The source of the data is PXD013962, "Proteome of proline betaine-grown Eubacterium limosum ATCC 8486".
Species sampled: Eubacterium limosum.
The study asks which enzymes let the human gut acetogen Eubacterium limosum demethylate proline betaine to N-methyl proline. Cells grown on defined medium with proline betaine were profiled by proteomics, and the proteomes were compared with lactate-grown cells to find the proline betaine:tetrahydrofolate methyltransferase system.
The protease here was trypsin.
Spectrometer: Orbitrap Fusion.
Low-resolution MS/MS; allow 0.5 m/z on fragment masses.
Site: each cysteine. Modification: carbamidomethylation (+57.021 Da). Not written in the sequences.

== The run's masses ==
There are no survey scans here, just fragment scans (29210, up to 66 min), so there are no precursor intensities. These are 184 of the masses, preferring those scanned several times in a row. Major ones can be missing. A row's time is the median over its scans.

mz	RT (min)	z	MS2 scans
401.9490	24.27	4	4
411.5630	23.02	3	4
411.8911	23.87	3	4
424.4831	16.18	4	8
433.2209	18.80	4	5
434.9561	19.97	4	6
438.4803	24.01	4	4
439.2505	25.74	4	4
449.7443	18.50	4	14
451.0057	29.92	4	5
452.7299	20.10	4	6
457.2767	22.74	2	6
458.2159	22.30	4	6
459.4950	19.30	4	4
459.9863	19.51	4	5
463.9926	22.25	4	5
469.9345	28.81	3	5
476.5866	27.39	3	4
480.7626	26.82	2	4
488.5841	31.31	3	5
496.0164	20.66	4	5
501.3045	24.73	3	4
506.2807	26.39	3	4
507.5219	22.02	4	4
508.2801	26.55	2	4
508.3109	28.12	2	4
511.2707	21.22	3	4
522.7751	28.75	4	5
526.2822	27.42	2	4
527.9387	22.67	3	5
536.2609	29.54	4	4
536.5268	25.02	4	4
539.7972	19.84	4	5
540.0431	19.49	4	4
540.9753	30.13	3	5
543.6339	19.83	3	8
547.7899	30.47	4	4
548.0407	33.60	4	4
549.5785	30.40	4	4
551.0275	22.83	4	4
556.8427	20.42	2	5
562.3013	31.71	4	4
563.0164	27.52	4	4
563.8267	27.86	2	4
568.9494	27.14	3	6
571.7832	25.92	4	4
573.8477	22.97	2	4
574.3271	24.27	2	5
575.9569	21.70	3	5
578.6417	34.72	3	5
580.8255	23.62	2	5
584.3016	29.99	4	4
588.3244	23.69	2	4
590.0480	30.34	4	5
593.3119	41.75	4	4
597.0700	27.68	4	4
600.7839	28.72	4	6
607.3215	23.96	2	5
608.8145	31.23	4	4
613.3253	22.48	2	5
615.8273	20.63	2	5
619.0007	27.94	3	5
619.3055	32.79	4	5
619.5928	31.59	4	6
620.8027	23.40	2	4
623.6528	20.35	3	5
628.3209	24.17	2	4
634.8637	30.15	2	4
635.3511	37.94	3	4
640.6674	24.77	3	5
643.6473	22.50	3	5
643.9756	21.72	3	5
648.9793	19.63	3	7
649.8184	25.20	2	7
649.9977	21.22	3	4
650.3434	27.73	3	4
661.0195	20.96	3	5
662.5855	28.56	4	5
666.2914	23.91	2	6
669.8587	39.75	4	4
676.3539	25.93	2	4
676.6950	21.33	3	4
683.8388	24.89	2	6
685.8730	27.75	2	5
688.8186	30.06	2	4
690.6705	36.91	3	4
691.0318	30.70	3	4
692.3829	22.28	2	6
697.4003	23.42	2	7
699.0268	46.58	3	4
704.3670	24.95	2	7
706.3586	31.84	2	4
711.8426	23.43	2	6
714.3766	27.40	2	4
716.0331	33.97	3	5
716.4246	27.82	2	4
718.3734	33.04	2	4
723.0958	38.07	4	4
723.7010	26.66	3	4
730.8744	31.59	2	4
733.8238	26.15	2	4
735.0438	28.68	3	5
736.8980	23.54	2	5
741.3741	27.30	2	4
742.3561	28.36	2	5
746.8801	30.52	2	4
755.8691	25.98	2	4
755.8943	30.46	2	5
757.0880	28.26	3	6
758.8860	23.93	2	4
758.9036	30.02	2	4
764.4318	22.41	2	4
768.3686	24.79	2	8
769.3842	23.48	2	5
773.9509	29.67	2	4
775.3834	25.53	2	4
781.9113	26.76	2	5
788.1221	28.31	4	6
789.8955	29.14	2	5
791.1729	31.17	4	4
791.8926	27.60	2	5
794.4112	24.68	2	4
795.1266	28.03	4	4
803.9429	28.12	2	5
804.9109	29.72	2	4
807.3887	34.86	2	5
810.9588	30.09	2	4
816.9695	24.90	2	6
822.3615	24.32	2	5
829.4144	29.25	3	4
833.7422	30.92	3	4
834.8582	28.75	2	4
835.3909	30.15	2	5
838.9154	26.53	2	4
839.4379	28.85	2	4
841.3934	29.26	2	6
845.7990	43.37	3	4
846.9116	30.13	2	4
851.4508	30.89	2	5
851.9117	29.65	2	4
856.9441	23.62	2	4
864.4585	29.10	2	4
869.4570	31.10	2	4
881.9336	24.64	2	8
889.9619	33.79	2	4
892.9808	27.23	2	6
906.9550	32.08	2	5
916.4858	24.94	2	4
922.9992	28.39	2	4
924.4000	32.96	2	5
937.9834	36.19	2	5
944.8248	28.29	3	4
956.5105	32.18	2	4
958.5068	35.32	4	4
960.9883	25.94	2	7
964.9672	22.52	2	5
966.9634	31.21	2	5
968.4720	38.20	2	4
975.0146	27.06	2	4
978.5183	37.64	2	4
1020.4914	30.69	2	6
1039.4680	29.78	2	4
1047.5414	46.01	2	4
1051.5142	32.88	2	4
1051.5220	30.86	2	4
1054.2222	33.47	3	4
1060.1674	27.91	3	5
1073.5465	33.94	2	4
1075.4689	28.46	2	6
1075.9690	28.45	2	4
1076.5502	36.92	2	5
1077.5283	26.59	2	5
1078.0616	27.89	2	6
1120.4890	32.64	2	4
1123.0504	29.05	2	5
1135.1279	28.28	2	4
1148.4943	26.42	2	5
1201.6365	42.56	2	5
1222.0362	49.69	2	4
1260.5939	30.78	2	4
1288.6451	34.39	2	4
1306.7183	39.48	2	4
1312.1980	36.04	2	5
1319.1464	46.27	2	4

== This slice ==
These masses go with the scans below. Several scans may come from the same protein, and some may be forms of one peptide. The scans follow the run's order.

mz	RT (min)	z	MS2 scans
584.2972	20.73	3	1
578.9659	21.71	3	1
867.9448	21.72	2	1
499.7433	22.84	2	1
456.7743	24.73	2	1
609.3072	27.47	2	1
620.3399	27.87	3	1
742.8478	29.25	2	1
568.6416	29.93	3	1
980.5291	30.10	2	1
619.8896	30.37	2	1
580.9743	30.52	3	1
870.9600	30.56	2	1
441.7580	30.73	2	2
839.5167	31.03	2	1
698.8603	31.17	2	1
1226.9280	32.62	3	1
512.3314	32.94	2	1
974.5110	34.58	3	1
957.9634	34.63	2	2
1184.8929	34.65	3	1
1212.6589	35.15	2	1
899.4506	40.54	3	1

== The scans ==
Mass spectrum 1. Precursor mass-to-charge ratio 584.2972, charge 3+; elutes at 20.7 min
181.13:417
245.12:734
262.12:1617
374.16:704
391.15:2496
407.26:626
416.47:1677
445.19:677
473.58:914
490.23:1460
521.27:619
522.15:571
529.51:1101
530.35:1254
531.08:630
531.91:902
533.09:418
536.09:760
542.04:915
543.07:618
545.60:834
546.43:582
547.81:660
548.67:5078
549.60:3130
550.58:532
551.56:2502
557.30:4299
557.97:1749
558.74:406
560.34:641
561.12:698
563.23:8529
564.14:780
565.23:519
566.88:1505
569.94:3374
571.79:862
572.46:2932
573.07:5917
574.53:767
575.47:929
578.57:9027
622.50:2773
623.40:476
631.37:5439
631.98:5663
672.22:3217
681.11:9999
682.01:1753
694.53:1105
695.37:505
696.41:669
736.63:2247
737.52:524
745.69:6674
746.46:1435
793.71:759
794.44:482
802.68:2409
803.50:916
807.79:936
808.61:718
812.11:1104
Rank 1: M(+15.99)NEVTTIDHPLVTHK (0.99)
Source protein: Uracil phosphoribosyltransferase (upp, A0AAC9QXS5)
Peak annotations:
245.12,b2-NH3
262.12,b2
374.16,b3-NH3
391.15,b3
416.47,y7^2+
490.23,b4
529.51,b9^2+
530.35,y9^2+
578.57,prec-H2O^3+
622.50,y11-H2O^2+
631.37,y11^2+
681.11,y12^2+
694.53,y6
695.37,y6 isotope
736.63,y13-H2O^2+
745.69,y13^2+
802.68,y14^2+

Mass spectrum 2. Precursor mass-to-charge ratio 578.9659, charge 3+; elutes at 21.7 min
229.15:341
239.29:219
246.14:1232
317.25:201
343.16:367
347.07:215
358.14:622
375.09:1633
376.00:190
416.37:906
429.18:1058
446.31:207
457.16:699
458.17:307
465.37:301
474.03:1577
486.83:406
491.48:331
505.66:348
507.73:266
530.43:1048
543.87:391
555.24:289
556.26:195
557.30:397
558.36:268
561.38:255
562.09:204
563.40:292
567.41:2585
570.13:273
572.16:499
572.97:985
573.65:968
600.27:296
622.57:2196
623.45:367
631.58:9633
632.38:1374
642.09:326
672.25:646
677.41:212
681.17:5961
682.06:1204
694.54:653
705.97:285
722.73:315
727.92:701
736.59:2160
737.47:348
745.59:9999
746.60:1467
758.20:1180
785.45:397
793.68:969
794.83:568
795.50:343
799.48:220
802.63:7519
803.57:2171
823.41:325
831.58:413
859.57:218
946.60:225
Against scan 1, this peptide measures about 15.99 Da lighter. Recurring here: scan 1's y6, y7^2+, y11^2+, y12^2+, y13^2+ and y14^2+. Moved by the same mass: that scan's b2 to 246.14, b3 to 375.09.
Rank 1: MNEVTTIDHPLVTHK (0.99)
Source protein: Uracil phosphoribosyltransferase (upp, A0AAC9QXS5)
Peak annotations:
246.14,b2
347.07,a3
358.14,b3-NH3
375.09,b3
376.00,b3 isotope
416.37,y7^2+
457.16,b4-NH3
474.03,y8^2+ or b4
530.43,y9^2+ or b14^3+
557.30,b5-H2O
572.97,prec-H2O^3+
622.57,y11-H2O^2+
631.58,y11^2+
677.41,y6-NH3
681.17,y12^2+
694.54,y6
736.59,y13-H2O^2+
745.59,y13^2+
793.68,y14-H2O^2+
802.63,y14^2+
831.58,y7
946.60,y8

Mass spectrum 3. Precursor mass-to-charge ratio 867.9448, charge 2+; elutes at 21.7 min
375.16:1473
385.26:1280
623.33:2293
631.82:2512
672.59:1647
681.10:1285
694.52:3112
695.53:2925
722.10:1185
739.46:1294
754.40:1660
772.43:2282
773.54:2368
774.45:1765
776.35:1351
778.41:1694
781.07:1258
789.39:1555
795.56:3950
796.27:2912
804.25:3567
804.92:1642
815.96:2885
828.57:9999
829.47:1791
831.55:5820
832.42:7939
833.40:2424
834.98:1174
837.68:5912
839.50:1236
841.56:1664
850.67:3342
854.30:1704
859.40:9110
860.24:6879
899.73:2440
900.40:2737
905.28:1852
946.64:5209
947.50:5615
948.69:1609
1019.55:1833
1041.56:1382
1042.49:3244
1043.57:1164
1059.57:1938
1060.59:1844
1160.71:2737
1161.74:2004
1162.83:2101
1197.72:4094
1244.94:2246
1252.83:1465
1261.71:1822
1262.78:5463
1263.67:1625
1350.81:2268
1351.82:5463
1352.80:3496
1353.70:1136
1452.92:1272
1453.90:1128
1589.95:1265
Same neutral mass as scan 2, at another charge and at about the same time. Recurring here: that scan's b3, y6, y7, y8 and y12^2+.
Rank 1: MNEVTTIDHPLVTHK (0.99)
Source protein: Uracil phosphoribosyltransferase (upp, A0AAC9QXS5)
Peak annotations:
375.16,b3
385.26,y3
681.10,y12^2+
694.52,y6
772.43,b7-NH3
789.39,b7
831.55,y7
859.40,prec-H2O^2+
946.64,y8
1041.56,b9
1059.57,y9
1160.71,y10
1161.74,y10 isotope
1261.71,y11
1350.81,b12

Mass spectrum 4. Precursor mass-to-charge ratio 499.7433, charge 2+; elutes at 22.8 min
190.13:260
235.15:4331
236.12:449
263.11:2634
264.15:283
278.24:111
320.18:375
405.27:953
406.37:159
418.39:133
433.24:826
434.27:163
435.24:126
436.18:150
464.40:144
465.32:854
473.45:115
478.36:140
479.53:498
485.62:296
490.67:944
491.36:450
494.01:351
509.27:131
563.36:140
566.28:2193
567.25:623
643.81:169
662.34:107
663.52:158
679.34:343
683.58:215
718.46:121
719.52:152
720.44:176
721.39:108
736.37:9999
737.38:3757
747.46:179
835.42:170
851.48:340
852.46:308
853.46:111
Rank 1: YVGIGCAMK (0.99)
Source protein: Selenium-dependent xanthine dehydrogenase (B2M23_18880, A0AAC9QWP9)
Peak annotations:
235.15,a2
263.11,b2
320.18,b3
405.27,a4
433.24,b4
434.27,b4 isotope
490.67,prec-H2O^2+
566.28,y5
567.25,y5 isotope
679.34,y6
736.37,y7
737.38,y7 isotope

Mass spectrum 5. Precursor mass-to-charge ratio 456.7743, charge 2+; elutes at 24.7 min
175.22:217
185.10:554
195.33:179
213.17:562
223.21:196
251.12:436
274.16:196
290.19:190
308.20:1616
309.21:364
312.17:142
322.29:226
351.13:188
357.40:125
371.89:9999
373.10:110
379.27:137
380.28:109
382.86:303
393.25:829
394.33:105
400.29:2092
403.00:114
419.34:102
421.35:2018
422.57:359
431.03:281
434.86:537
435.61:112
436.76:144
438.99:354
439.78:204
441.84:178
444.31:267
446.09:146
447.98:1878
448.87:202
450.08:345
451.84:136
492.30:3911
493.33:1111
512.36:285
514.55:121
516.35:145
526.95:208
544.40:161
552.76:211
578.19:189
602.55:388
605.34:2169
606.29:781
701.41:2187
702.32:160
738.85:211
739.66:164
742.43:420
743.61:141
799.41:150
Rank 1: IGHIGLFR (0.99)
Source protein: Uracil phosphoribosyltransferase (upp, A0AAC9QXS5)
Peak annotations:
175.22,y1
308.20,b3
322.29,y2
371.89,y6^2+
393.25,a4
400.29,y7^2+
421.35,b4
447.98,prec-H2O^2+
492.30,y4
493.33,y4 isotope
605.34,y5
606.29,y5 isotope
742.43,y6
743.61,y6 isotope

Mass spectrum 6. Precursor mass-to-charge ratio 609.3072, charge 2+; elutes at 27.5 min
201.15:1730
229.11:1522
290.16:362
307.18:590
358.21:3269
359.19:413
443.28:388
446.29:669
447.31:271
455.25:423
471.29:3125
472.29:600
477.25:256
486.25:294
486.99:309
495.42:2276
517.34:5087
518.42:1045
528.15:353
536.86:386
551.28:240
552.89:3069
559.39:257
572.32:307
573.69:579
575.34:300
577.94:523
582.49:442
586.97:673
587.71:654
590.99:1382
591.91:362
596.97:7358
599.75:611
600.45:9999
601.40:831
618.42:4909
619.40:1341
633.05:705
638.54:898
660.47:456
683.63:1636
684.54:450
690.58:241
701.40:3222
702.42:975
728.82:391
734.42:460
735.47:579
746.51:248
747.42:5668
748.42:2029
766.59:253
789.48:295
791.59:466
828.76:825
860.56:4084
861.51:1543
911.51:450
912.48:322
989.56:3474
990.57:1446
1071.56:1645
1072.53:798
Rank 1: DIEIETPICK (0.99)
Source protein: Uracil phosphoribosyltransferase (upp, A0AAC9QXS5)
Peak annotations:
201.15,a2
229.11,b2
290.16,y2-NH3
307.18,y2
358.21,b3
359.19,b3 isotope
443.28,a4
471.29,b4
472.29,b4 isotope
495.42,y8^2+
517.34,y4
518.42,y4 isotope
572.32,a5
600.45,prec-H2O^2+
618.42,y5
619.40,y5 isotope
701.40,b6
702.42,b6 isotope
747.42,y6
748.42,y6 isotope
860.56,y7
861.51,y7 isotope
911.51,b8
912.48,b8 isotope
989.56,y8
990.57,y8 isotope
1071.56,b9
1072.53,b9 isotope

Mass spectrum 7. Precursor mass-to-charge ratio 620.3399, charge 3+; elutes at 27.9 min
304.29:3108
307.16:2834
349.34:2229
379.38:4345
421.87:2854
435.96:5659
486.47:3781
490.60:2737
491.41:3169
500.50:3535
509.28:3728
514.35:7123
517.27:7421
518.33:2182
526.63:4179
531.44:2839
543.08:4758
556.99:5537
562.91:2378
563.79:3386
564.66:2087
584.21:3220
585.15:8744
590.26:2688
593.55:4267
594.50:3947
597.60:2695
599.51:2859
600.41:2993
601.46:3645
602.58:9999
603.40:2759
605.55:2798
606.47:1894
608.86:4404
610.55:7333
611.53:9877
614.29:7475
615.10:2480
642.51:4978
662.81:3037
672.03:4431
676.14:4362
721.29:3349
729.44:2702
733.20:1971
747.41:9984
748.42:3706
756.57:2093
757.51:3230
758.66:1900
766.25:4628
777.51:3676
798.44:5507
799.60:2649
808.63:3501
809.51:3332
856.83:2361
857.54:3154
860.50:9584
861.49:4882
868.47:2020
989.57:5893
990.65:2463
Compared with scan 6, the neutral mass is about 641.40 Da heavier. The peaks in common include scan 6's y2, y4, y6, y7 and y8.
Rank 1: RFPLKDIEIETPICK (0.99)
Source protein: Uracil phosphoribosyltransferase (upp, A0AAC9QXS5)
Peak annotations:
304.29,b2
307.16,y2
379.38,b6^2+
421.87,y7-H2O^2+
435.96,b7^2+
500.50,b8^2+
514.35,b4
517.27,y4
518.33,y4 isotope
556.99,b9^2+
600.41,y10-H2O^2+ or y5-H2O
642.51,b5
672.03,b11^2+
729.44,y6-H2O or a6
747.41,y6
748.42,y6 isotope
757.51,b6
758.66,b6 isotope
860.50,y7
861.49,y7 isotope
989.57,y8
990.65,y8 isotope

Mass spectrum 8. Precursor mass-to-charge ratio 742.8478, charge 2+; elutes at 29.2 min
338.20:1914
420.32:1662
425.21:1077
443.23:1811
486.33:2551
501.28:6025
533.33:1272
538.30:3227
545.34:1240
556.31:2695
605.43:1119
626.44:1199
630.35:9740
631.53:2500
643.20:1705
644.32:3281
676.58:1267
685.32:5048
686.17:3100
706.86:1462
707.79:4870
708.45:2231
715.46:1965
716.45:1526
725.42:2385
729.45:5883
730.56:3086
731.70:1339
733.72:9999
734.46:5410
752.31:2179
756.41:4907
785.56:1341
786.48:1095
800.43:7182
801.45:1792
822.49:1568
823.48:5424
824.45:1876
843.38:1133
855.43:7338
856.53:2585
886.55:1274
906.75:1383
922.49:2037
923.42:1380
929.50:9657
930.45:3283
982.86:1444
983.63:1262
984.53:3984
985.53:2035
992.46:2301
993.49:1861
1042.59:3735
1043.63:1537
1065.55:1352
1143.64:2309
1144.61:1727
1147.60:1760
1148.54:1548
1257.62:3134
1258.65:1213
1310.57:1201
Rank 1: DPETLEAVEYYR (0.99)
Source protein: Uracil phosphoribosyltransferase (upp, A0AAC9QXS5)
Peak annotations:
338.20,y2
425.21,b4-H2O
443.23,b4
501.28,y3
538.30,b5-H2O
556.31,b5
630.35,y4
631.53,y4 isotope
685.32,b6
729.45,y5
730.56,y5 isotope
733.72,prec-H2O^2+
756.41,b7
800.43,y6
801.45,y6 isotope
855.43,b8
856.53,b8 isotope
929.50,y7
930.45,y7 isotope
984.53,b9
985.53,b9 isotope
1042.59,y8
1043.63,y8 isotope
1143.64,y9
1144.61,y9 isotope
1147.60,b10
1148.54,b10 isotope
1310.57,b11

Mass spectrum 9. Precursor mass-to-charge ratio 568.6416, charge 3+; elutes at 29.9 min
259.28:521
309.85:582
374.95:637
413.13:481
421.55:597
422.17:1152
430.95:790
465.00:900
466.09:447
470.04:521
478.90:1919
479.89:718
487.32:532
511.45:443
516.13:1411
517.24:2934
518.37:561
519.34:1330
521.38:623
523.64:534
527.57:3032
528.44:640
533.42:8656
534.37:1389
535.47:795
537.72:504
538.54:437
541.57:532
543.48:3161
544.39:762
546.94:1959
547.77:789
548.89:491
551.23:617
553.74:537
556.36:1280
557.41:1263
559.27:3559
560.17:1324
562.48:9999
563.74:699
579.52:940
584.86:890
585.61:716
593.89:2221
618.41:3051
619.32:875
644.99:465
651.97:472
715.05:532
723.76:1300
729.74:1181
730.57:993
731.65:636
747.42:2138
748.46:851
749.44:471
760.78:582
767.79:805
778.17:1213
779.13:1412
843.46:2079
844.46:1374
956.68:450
Rank 1: FPLKDIEIETPICK with an M+1 precursor (0.99)
Source protein: Uracil phosphoribosyltransferase (upp, A0AAC9QXS5)
Peak annotations:
430.95,y7^2+
478.90,b8^2+
517.24,y4
518.37,y4 isotope
543.48,b9^2+
562.48,prec-H2O^3+
584.86,b10-H2O^2+
593.89,b10^2+
618.41,y5
619.32,y5 isotope
729.74,y12^2+
747.42,y6
748.46,y6 isotope
779.13,b13^2+
843.46,b7
844.46,b7 isotope
956.68,b8

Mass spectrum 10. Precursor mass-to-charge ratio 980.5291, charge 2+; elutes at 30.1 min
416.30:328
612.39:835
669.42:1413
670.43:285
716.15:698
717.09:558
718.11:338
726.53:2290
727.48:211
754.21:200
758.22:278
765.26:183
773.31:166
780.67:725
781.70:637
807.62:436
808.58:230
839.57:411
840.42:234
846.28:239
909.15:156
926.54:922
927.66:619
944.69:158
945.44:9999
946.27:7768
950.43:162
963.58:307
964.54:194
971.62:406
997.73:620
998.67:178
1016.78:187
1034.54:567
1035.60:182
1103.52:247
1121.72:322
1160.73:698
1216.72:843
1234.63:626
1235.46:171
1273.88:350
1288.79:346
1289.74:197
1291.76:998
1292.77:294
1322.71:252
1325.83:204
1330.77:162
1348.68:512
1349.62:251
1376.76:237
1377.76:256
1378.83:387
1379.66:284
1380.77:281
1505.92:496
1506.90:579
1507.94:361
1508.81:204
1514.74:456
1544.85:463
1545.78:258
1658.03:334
Rank 1: AVVVSDTGAYASLGGPVLQR (0.99)
Source protein: Selenium-dependent xanthine dehydrogenase (B2M23_18880, A0AAC9QWP9)
Peak annotations:
416.30,y3
612.39,y5
669.42,y6
670.43,y6 isotope
726.53,y7
727.48,y7 isotope
839.57,y8
840.42,y8 isotope
926.54,y9
927.66,y9 isotope
945.44,y19^2+ or b10-H2O
963.58,b10
964.54,b10 isotope
971.62,prec-H2O^2+
997.73,y10
998.67,y10 isotope
1034.54,b11
1035.60,b11 isotope
1103.52,b12-H2O
1121.72,b12
1160.73,y11
1216.72,b13-H2O
1234.63,b13
1235.46,b13 isotope
1288.79,y13
1289.74,y13 isotope
1291.76,b14
1292.77,b14 isotope
1330.77,b15-H2O
1348.68,b15
1349.62,b15 isotope
1544.85,b17
1545.78,b17 isotope
1658.03,b18

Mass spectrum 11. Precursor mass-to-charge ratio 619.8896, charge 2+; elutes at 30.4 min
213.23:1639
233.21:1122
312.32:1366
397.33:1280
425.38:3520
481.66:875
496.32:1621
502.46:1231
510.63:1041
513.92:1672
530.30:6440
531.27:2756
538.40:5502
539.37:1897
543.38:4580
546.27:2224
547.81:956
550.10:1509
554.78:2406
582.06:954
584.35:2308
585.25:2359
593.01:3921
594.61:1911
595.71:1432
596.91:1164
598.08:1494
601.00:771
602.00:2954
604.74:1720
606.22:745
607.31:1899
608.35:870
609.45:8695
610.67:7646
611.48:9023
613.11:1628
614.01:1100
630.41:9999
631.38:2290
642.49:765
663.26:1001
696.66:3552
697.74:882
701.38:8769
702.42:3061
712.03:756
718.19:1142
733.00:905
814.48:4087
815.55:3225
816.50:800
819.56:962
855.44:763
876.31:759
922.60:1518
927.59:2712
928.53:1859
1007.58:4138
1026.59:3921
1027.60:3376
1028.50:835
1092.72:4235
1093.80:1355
Rank 1: LVVILASPEGIK (0.99)
Source protein: Uracil phosphoribosyltransferase (upp, A0AAC9QXS5)
Peak annotations:
213.23,b2
312.32,b3
397.33,a4
425.38,b4
513.92,y10^2+
538.40,b5
539.37,b5 isotope
543.38,y5
609.45,b6
630.41,y6
631.38,y6 isotope
701.38,y7
702.42,y7 isotope
814.48,y8
922.60,b9
927.59,y9
928.53,y9 isotope
1026.59,y10
1092.72,b11
1093.80,b11 isotope

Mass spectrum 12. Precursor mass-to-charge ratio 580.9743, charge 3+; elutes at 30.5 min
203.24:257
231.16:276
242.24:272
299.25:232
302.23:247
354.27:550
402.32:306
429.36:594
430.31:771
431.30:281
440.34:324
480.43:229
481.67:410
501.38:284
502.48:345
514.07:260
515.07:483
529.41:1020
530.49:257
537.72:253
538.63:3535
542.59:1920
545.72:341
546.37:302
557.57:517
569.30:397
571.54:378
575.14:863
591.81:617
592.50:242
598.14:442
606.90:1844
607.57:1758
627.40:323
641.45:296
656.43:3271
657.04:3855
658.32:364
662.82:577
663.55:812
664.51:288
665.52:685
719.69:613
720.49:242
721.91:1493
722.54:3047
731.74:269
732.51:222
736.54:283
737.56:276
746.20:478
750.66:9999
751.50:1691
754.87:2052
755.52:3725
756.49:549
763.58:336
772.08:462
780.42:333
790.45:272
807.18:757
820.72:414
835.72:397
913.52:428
Rank 1: AGLGMVEGFTHVIPNAK (0.99)
Source protein: Uracil phosphoribosyltransferase (upp, A0AAC9QXS5)
Peak annotations:
242.24,b3
299.25,b4
429.36,y4
430.31,b5
431.30,b5 isotope
514.07,y9^2+
529.41,b6
530.49,b6 isotope
538.63,y15^3+
542.59,y10^2+ or y5
575.14,prec-H2O^3+
606.90,y11^2+
641.45,y6
656.43,y12^2+
658.32,b7
721.91,y13^2+
750.66,y14^2+
807.18,y15^2+
835.72,y16^2+

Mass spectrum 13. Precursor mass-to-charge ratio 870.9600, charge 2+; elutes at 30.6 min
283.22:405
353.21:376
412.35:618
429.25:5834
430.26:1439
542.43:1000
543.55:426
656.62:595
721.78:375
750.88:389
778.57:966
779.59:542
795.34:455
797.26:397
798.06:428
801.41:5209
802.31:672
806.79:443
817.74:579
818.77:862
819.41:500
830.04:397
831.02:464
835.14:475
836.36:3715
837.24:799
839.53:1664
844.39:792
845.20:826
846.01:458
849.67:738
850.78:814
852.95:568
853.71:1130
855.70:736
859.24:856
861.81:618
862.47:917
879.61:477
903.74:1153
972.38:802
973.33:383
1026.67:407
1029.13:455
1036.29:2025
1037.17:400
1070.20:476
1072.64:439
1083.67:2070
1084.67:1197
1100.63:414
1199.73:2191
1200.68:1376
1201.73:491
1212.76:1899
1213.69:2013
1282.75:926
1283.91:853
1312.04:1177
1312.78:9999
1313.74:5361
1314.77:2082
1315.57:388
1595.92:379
Same neutral mass as scan 12, at another charge and at about the same time. Recurring here: scan 12's b5, y4 and y12^2+.
Rank 1: AGLGMVEGFTHVIPNAK (0.99)
Source protein: Uracil phosphoribosyltransferase (upp, A0AAC9QXS5)
Peak annotations:
429.25,y4
430.26,b5
542.43,y5
543.55,y5 isotope
656.62,y12^2+
778.57,y7
779.59,y7 isotope
862.47,b9
879.61,y8
1026.67,y9
1072.64,a11
1083.67,y10
1084.67,y10 isotope
1100.63,b11
1199.73,b12
1200.68,b12 isotope
1212.76,y11
1312.78,b13
1313.74,b13 isotope
1595.92,y15-NH3

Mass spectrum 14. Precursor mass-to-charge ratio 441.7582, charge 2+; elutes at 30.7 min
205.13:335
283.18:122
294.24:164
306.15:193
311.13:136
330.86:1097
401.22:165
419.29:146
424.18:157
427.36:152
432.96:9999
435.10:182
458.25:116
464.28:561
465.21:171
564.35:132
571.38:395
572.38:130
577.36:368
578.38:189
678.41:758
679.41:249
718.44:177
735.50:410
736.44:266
Rank 1: FGTLGLFK (0.99)
Source protein: Selenium-dependent xanthine dehydrogenase (B2M23_18880, A0AAC9QWP9)
Peak annotations:
205.13,b2
294.24,y2
330.86,y6-H2O^2+
419.29,b4
432.96,prec-H2O^2+
464.28,y4
465.21,y4 isotope
571.38,b6-H2O
572.38,b6-H2O isotope
577.36,y5
678.41,y6
679.41,y6 isotope
735.50,y7
736.44,b7

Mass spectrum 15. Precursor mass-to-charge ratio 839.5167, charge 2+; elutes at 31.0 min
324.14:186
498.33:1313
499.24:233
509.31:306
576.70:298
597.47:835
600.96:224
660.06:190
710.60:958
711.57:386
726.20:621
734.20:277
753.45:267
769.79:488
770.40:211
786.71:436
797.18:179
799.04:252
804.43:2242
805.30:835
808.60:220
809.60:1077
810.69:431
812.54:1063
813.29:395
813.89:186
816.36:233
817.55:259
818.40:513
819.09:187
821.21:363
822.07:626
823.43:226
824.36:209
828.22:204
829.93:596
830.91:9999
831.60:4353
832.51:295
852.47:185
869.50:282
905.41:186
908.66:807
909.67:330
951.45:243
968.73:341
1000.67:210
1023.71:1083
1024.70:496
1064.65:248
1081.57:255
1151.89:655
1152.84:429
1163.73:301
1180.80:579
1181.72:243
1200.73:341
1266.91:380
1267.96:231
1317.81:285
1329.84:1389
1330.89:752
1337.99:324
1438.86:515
Rank 1: QVLADKDVVIVPILR (0.99)
Source protein: Uracil phosphoribosyltransferase (upp, A0AAC9QXS5)
Peak annotations:
324.14,b3-NH3
498.33,y4
499.24,y4 isotope
509.31,b5-H2O
597.47,y5
710.60,y6
711.57,y6 isotope
726.20,y13^2+
753.45,b7-NH3
770.40,b7
809.60,y7
810.69,y7 isotope
830.91,prec-H2O^2+
852.47,b8-NH3
869.50,b8
908.66,y8
909.67,y8 isotope
968.73,b9
1023.71,y9
1024.70,y9 isotope
1064.65,b10-NH3
1081.57,b10
1151.89,y10
1163.73,b11-NH3
1180.80,b11
1181.72,b11 isotope
1266.91,y11
1267.96,y11 isotope
1337.99,y12

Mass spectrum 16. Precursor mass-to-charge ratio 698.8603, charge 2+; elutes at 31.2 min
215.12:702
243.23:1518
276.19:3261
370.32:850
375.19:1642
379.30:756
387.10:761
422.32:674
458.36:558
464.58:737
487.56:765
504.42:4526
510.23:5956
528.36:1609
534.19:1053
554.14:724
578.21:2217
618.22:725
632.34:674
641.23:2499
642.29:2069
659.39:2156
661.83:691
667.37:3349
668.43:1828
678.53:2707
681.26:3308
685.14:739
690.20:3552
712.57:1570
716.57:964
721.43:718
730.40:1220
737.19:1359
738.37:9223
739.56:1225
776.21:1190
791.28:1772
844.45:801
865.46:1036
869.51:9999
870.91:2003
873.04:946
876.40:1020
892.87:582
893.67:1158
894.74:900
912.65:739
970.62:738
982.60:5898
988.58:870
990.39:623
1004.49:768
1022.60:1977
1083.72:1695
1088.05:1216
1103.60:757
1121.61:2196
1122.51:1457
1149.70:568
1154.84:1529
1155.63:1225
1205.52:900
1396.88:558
Rank 1: ELATLMAYEVTR (0.99)
Source protein: Uracil phosphoribosyltransferase (upp, A0AAC9QXS5)
Peak annotations:
215.12,a2
243.23,b2
276.19,y2
375.19,y3
504.42,y4
510.23,b5-H2O
528.36,b5
578.21,y10^2+
659.39,b6
667.37,y5
668.43,y5 isotope
690.20,prec-H2O^2+
721.43,y6-NH3
730.40,b7
738.37,y6
739.56,y6 isotope
869.51,y7
982.60,y8
1004.49,b9-H2O
1022.60,b9
1083.72,y9
1103.60,b10-H2O
1121.61,b10
1122.51,b10 isotope

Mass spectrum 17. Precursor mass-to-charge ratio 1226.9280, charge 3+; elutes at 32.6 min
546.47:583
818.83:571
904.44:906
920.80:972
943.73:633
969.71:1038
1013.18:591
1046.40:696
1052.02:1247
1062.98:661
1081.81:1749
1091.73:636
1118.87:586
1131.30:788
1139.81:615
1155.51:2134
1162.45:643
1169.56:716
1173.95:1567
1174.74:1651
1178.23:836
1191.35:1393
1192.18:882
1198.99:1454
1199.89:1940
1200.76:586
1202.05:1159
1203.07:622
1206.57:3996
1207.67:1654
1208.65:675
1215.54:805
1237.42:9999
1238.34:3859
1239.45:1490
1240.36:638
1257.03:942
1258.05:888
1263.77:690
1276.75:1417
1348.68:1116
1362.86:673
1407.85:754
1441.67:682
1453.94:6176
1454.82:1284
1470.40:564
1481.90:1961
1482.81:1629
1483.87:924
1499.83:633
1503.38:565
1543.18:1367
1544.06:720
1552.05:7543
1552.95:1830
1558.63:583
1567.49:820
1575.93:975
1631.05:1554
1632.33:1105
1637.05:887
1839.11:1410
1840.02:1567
Rank 1: TDAMGTPVPNPISHVAYGYATQMCVLNEDGTIKK (0.90)
Source protein: Selenium-dependent xanthine dehydrogenase (B2M23_18880, A0AAC9QWP9)
Peak annotations:
546.47,y5
818.83,y14^2+
904.44,y8
969.71,y26^3+
1013.18,b20-H2O^2+
1046.40,y18^2+
1178.23,b33^3+
1199.89,y21^2+
1202.05,b23^2+
1276.75,y11
1407.85,y12
1453.94,y26^2+
1499.83,b15-H2O
1503.38,y27^2+
1552.05,y28^2+
1567.49,b29^2+
1631.05,y30^2+
1637.05,y14 or b31-H2O^2+

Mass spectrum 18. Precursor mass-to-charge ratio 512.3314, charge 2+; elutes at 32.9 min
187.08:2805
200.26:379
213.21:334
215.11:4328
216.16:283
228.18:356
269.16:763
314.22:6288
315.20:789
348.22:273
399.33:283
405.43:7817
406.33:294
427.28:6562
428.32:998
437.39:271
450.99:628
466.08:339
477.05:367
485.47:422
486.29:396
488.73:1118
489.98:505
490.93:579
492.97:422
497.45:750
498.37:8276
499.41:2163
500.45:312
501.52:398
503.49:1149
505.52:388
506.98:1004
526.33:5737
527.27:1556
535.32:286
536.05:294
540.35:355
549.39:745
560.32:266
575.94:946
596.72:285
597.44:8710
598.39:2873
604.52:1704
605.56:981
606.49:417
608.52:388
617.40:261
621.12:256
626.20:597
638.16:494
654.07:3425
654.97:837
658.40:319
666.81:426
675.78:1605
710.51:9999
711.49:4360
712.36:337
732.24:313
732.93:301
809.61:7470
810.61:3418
Relative to scan 15, this peptide measures about 654.37 Da lighter. The peaks in common include scan 15's y4, y5, y6 and y7. Moved by the same mass: that scan's b8 to 215.11 (b2 here), b9 to 314.22 (b3 here), b10 to 427.28 (b4 here), b11 to 526.33 (b5 here).
Rank 1: DVVIVPILR (0.99)
Source protein: Uracil phosphoribosyltransferase (upp, A0AAC9QXS5)
Peak annotations:
187.08,a2
215.11,b2
314.22,b3
399.33,a4
405.43,y7^2+
427.28,b4
428.32,b4 isotope
498.37,y4
499.41,y4 isotope
503.49,prec-H2O^2+
526.33,b5
527.27,b5 isotope
597.44,y5
598.39,y5 isotope
710.51,y6
711.49,y6 isotope
809.61,y7
810.61,y7 isotope

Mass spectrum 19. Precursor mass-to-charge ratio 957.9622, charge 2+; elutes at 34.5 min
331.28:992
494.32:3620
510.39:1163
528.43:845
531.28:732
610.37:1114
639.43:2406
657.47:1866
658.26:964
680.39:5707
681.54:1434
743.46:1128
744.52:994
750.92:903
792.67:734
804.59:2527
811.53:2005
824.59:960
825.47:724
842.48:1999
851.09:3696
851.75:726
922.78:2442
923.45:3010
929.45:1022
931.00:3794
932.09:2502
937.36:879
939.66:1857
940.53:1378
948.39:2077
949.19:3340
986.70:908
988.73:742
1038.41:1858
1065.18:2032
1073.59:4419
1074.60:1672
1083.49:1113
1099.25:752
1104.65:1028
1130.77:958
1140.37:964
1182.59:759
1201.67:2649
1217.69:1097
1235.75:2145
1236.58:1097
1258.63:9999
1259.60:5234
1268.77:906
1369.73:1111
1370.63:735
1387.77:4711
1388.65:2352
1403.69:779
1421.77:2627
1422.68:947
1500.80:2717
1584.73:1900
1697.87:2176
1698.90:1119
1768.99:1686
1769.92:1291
Rank 1: TLAELEGQDFMGEYLAK (0.99)
Source protein: Selenium-dependent xanthine dehydrogenase (B2M23_18880, A0AAC9QWP9)
Peak annotations:
331.28,y3
494.32,y4
510.39,b5-H2O
528.43,b5
639.43,b6-H2O
657.47,b6
680.39,y6
681.54,y6 isotope
750.92,y13^2+
811.53,y7
824.59,b8-H2O
842.48,b8
851.09,y15^2+
949.19,prec-H2O^2+
1073.59,y9
1074.60,y9 isotope
1104.65,b10
1201.67,y10
1217.69,b11-H2O
1235.75,b11
1236.58,b11 isotope
1258.63,y11
1259.60,y11 isotope
1369.73,y12-H2O
1387.77,y12
1388.65,y12 isotope
1403.69,b13-H2O
1421.77,b13
1422.68,b13 isotope
1500.80,y13
1584.73,b14
1697.87,b15
1698.90,b15 isotope
1768.99,b16
1769.92,b16 isotope

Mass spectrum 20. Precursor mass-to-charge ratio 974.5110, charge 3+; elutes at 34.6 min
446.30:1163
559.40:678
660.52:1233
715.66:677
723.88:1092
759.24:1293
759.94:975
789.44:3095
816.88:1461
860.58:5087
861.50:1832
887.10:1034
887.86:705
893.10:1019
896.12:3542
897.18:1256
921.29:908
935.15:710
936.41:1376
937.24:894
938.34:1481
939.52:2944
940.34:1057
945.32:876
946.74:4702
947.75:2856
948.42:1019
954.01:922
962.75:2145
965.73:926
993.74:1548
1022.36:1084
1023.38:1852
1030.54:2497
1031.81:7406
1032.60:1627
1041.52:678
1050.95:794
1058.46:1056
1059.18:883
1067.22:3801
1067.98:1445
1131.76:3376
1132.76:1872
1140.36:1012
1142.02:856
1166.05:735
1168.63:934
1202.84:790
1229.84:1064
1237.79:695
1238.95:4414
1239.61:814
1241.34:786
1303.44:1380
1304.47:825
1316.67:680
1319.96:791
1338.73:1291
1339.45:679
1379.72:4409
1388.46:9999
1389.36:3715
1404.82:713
Rank 1: NAVRPGEVLPN(+0.98)GQIADSATGIAETLEAVK (0.75); or NAVRPGEVLPNGQ(+0.98)IADSATGIAETLEAVK (0.10); or anything else (0.15)
Source protein: Selenium-dependent xanthine dehydrogenase (B2M23_18880, A0AAC9QWP9)
Peak annotations, assuming the first:
446.30,y4
559.40,y5
660.52,y6
723.88,b14^2+
789.44,y7
816.88,b16^2+
860.58,y8 or b17^2+
896.12,b18^2+
945.32,y19^2+
946.74,b19^2+
993.74,y20^2+
1030.54,y10
1031.81,b21^2+
1067.22,b22^2+
1131.76,y11 or b23^2+
1202.84,y12
1229.84,b25-H2O^2+
1238.95,b25^2+
1241.34,y25^2+
1303.44,b26^2+
1316.67,b13-NH3
1338.73,b27^2+
1388.46,b28^2+
1404.82,y14

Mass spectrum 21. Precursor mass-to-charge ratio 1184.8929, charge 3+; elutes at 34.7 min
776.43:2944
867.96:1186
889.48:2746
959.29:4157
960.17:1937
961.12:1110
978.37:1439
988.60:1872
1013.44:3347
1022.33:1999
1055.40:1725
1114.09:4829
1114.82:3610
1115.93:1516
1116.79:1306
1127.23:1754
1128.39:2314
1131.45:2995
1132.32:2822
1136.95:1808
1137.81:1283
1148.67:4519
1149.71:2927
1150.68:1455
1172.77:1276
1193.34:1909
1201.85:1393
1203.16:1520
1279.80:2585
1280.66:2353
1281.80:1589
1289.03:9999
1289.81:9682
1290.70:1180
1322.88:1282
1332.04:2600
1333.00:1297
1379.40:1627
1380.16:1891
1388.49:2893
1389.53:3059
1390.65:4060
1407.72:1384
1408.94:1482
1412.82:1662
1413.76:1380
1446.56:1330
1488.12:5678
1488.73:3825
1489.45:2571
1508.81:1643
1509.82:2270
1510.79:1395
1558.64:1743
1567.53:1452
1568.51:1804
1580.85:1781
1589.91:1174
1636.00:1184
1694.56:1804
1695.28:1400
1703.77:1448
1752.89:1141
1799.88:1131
Rank 1: TDAMGTPVPN(+0.98)PISHVAYGYATQMCVLNEDGTIK with an M+1 precursor (0.75); or TDAMGTPVPNPISHVAYGYATQMCVLNEDGTIK with an M+2 precursor (0.15)
Source protein: Selenium-dependent xanthine dehydrogenase (B2M23_18880, A0AAC9QWP9)
Peak annotations, assuming the first:
776.43,y7
889.48,y8
988.60,y9
1136.95,b22^2+
1148.67,y10
1149.71,y10 isotope
1279.80,y11
1280.66,y11 isotope
1332.04,b25^2+
1390.65,y25^2+
1407.72,y12
1488.12,y27^2+
1508.81,y13
1567.53,y29^2+
1589.91,b16
1694.56,b32-H2O^2+
1703.77,b32^2+
1752.89,b17
1799.88,y16

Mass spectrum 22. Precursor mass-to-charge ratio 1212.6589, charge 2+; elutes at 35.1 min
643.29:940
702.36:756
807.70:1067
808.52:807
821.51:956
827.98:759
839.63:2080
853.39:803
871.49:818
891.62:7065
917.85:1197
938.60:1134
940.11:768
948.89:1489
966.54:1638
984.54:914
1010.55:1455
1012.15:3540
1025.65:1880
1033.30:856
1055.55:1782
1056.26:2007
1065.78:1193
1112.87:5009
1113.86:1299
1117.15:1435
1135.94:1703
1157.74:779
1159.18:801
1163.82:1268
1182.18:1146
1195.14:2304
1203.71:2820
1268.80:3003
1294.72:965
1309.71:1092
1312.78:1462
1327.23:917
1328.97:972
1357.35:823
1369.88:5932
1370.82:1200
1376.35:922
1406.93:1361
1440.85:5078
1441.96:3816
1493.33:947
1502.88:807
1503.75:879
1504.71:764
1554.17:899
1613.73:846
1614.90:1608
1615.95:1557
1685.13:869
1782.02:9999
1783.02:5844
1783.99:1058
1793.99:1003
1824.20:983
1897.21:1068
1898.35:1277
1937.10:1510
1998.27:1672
Rank 1: EAIITDPMLATGVSSVHTIDILK (0.99)
Source protein: Uracil phosphoribosyltransferase (upp, A0AAC9QXS5)
Peak annotations:
643.29,b6
702.36,y6
821.51,y7-H2O
839.63,y7
871.49,b8
891.62,y17^2+
938.60,y8
940.11,y18-H2O^2+
966.54,b9-H2O
984.54,b9
1025.65,y9
1055.55,b10
1056.26,y20^2+
1112.87,y21^2+ or y10
1203.71,prec-H2O^2+
1268.80,y12
1294.72,b13-H2O
1312.78,b13
1369.88,y13
1370.82,y13 isotope
1440.85,y14
1441.96,y14 isotope
1685.13,y16
1782.02,y17
1783.02,y17 isotope
1897.21,y18
1898.35,y18 isotope
1937.10,b19
1998.27,y19

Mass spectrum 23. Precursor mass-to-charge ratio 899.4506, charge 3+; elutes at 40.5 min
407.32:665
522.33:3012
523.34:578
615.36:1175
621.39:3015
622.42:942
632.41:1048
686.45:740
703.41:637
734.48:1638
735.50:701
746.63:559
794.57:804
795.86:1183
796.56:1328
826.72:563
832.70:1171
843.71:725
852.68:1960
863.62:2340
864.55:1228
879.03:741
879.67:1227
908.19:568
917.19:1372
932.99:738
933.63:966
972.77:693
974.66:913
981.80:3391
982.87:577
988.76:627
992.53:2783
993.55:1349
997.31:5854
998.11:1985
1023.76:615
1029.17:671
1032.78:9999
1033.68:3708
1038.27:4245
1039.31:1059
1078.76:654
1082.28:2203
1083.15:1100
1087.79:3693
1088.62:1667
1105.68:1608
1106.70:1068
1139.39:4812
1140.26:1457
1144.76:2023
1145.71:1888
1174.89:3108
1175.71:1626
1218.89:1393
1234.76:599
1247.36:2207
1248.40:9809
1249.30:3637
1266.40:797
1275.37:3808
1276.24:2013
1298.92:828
Rank 1: no confident match

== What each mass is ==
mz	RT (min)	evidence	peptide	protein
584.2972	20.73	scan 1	M(+15.99)NEVTTIDHPLVTHK	upp
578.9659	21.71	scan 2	MNEVTTIDHPLVTHK	upp
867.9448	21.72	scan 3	MNEVTTIDHPLVTHK	upp
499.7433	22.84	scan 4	YVGIGCAMK	Selenium-dependent xanthine dehydrogenase (A0AAC9QWP9)
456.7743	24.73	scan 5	IGHIGLFR	upp
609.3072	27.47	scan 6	DIEIETPICK	upp
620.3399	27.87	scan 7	RFPLKDIEIETPICK	upp
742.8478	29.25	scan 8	DPETLEAVEYYR	upp
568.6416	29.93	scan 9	FPLKDIEIETPICK with an M+1 precursor	upp
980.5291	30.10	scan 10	AVVVSDTGAYASLGGPVLQR	Selenium-dependent xanthine dehydrogenase (A0AAC9QWP9)
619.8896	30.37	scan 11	LVVILASPEGIK	upp
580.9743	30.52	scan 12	AGLGMVEGFTHVIPNAK	upp
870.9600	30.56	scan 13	AGLGMVEGFTHVIPNAK	upp
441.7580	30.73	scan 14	FGTLGLFK	Selenium-dependent xanthine dehydrogenase (A0AAC9QWP9)
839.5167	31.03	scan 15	QVLADKDVVIVPILR	upp
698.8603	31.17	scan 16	ELATLMAYEVTR	upp
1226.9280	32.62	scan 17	TDAMGTPVPNPISHVAYGYATQMCVLNEDGTIKK	Selenium-dependent xanthine dehydrogenase (A0AAC9QWP9)
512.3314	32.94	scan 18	DVVIVPILR	upp
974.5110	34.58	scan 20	NAVRPGEVLPN(+0.98)GQIADSATGIAETLEAVK (site uncertain)	Selenium-dependent xanthine dehydrogenase (A0AAC9QWP9)
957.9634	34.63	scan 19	TLAELEGQDFMGEYLAK	Selenium-dependent xanthine dehydrogenase (A0AAC9QWP9)
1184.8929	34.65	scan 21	TDAMGTPVPN(+0.98)PISHVAYGYATQMCVLNEDGTIK with an M+1 precursor (uncertain)	Selenium-dependent xanthine dehydrogenase (A0AAC9QWP9)
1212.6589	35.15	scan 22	EAIITDPMLATGVSSVHTIDILK	upp
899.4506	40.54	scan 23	unknown	-

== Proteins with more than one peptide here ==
- Scans 1, 2, 3, 5, 6, 7, 8, 9, 11, 12, 13, 15, 16, 18 and 22: 12 peptides of Uracil phosphoribosyltransferase (upp, A0AAC9QXS5). These scans cover residues 1-15, 35-61, 65-116, 126-148 and 157-168 of its 209 residues.
- Scans 4, 10, 14, 17, 19, 20 and 21: 7 peptides of Selenium-dependent xanthine dehydrogenase (B2M23_18880, A0AAC9QWP9). These scans cover residues 459-478, 543-571, 579-587, 686-736 and 783-790 of its 856 residues.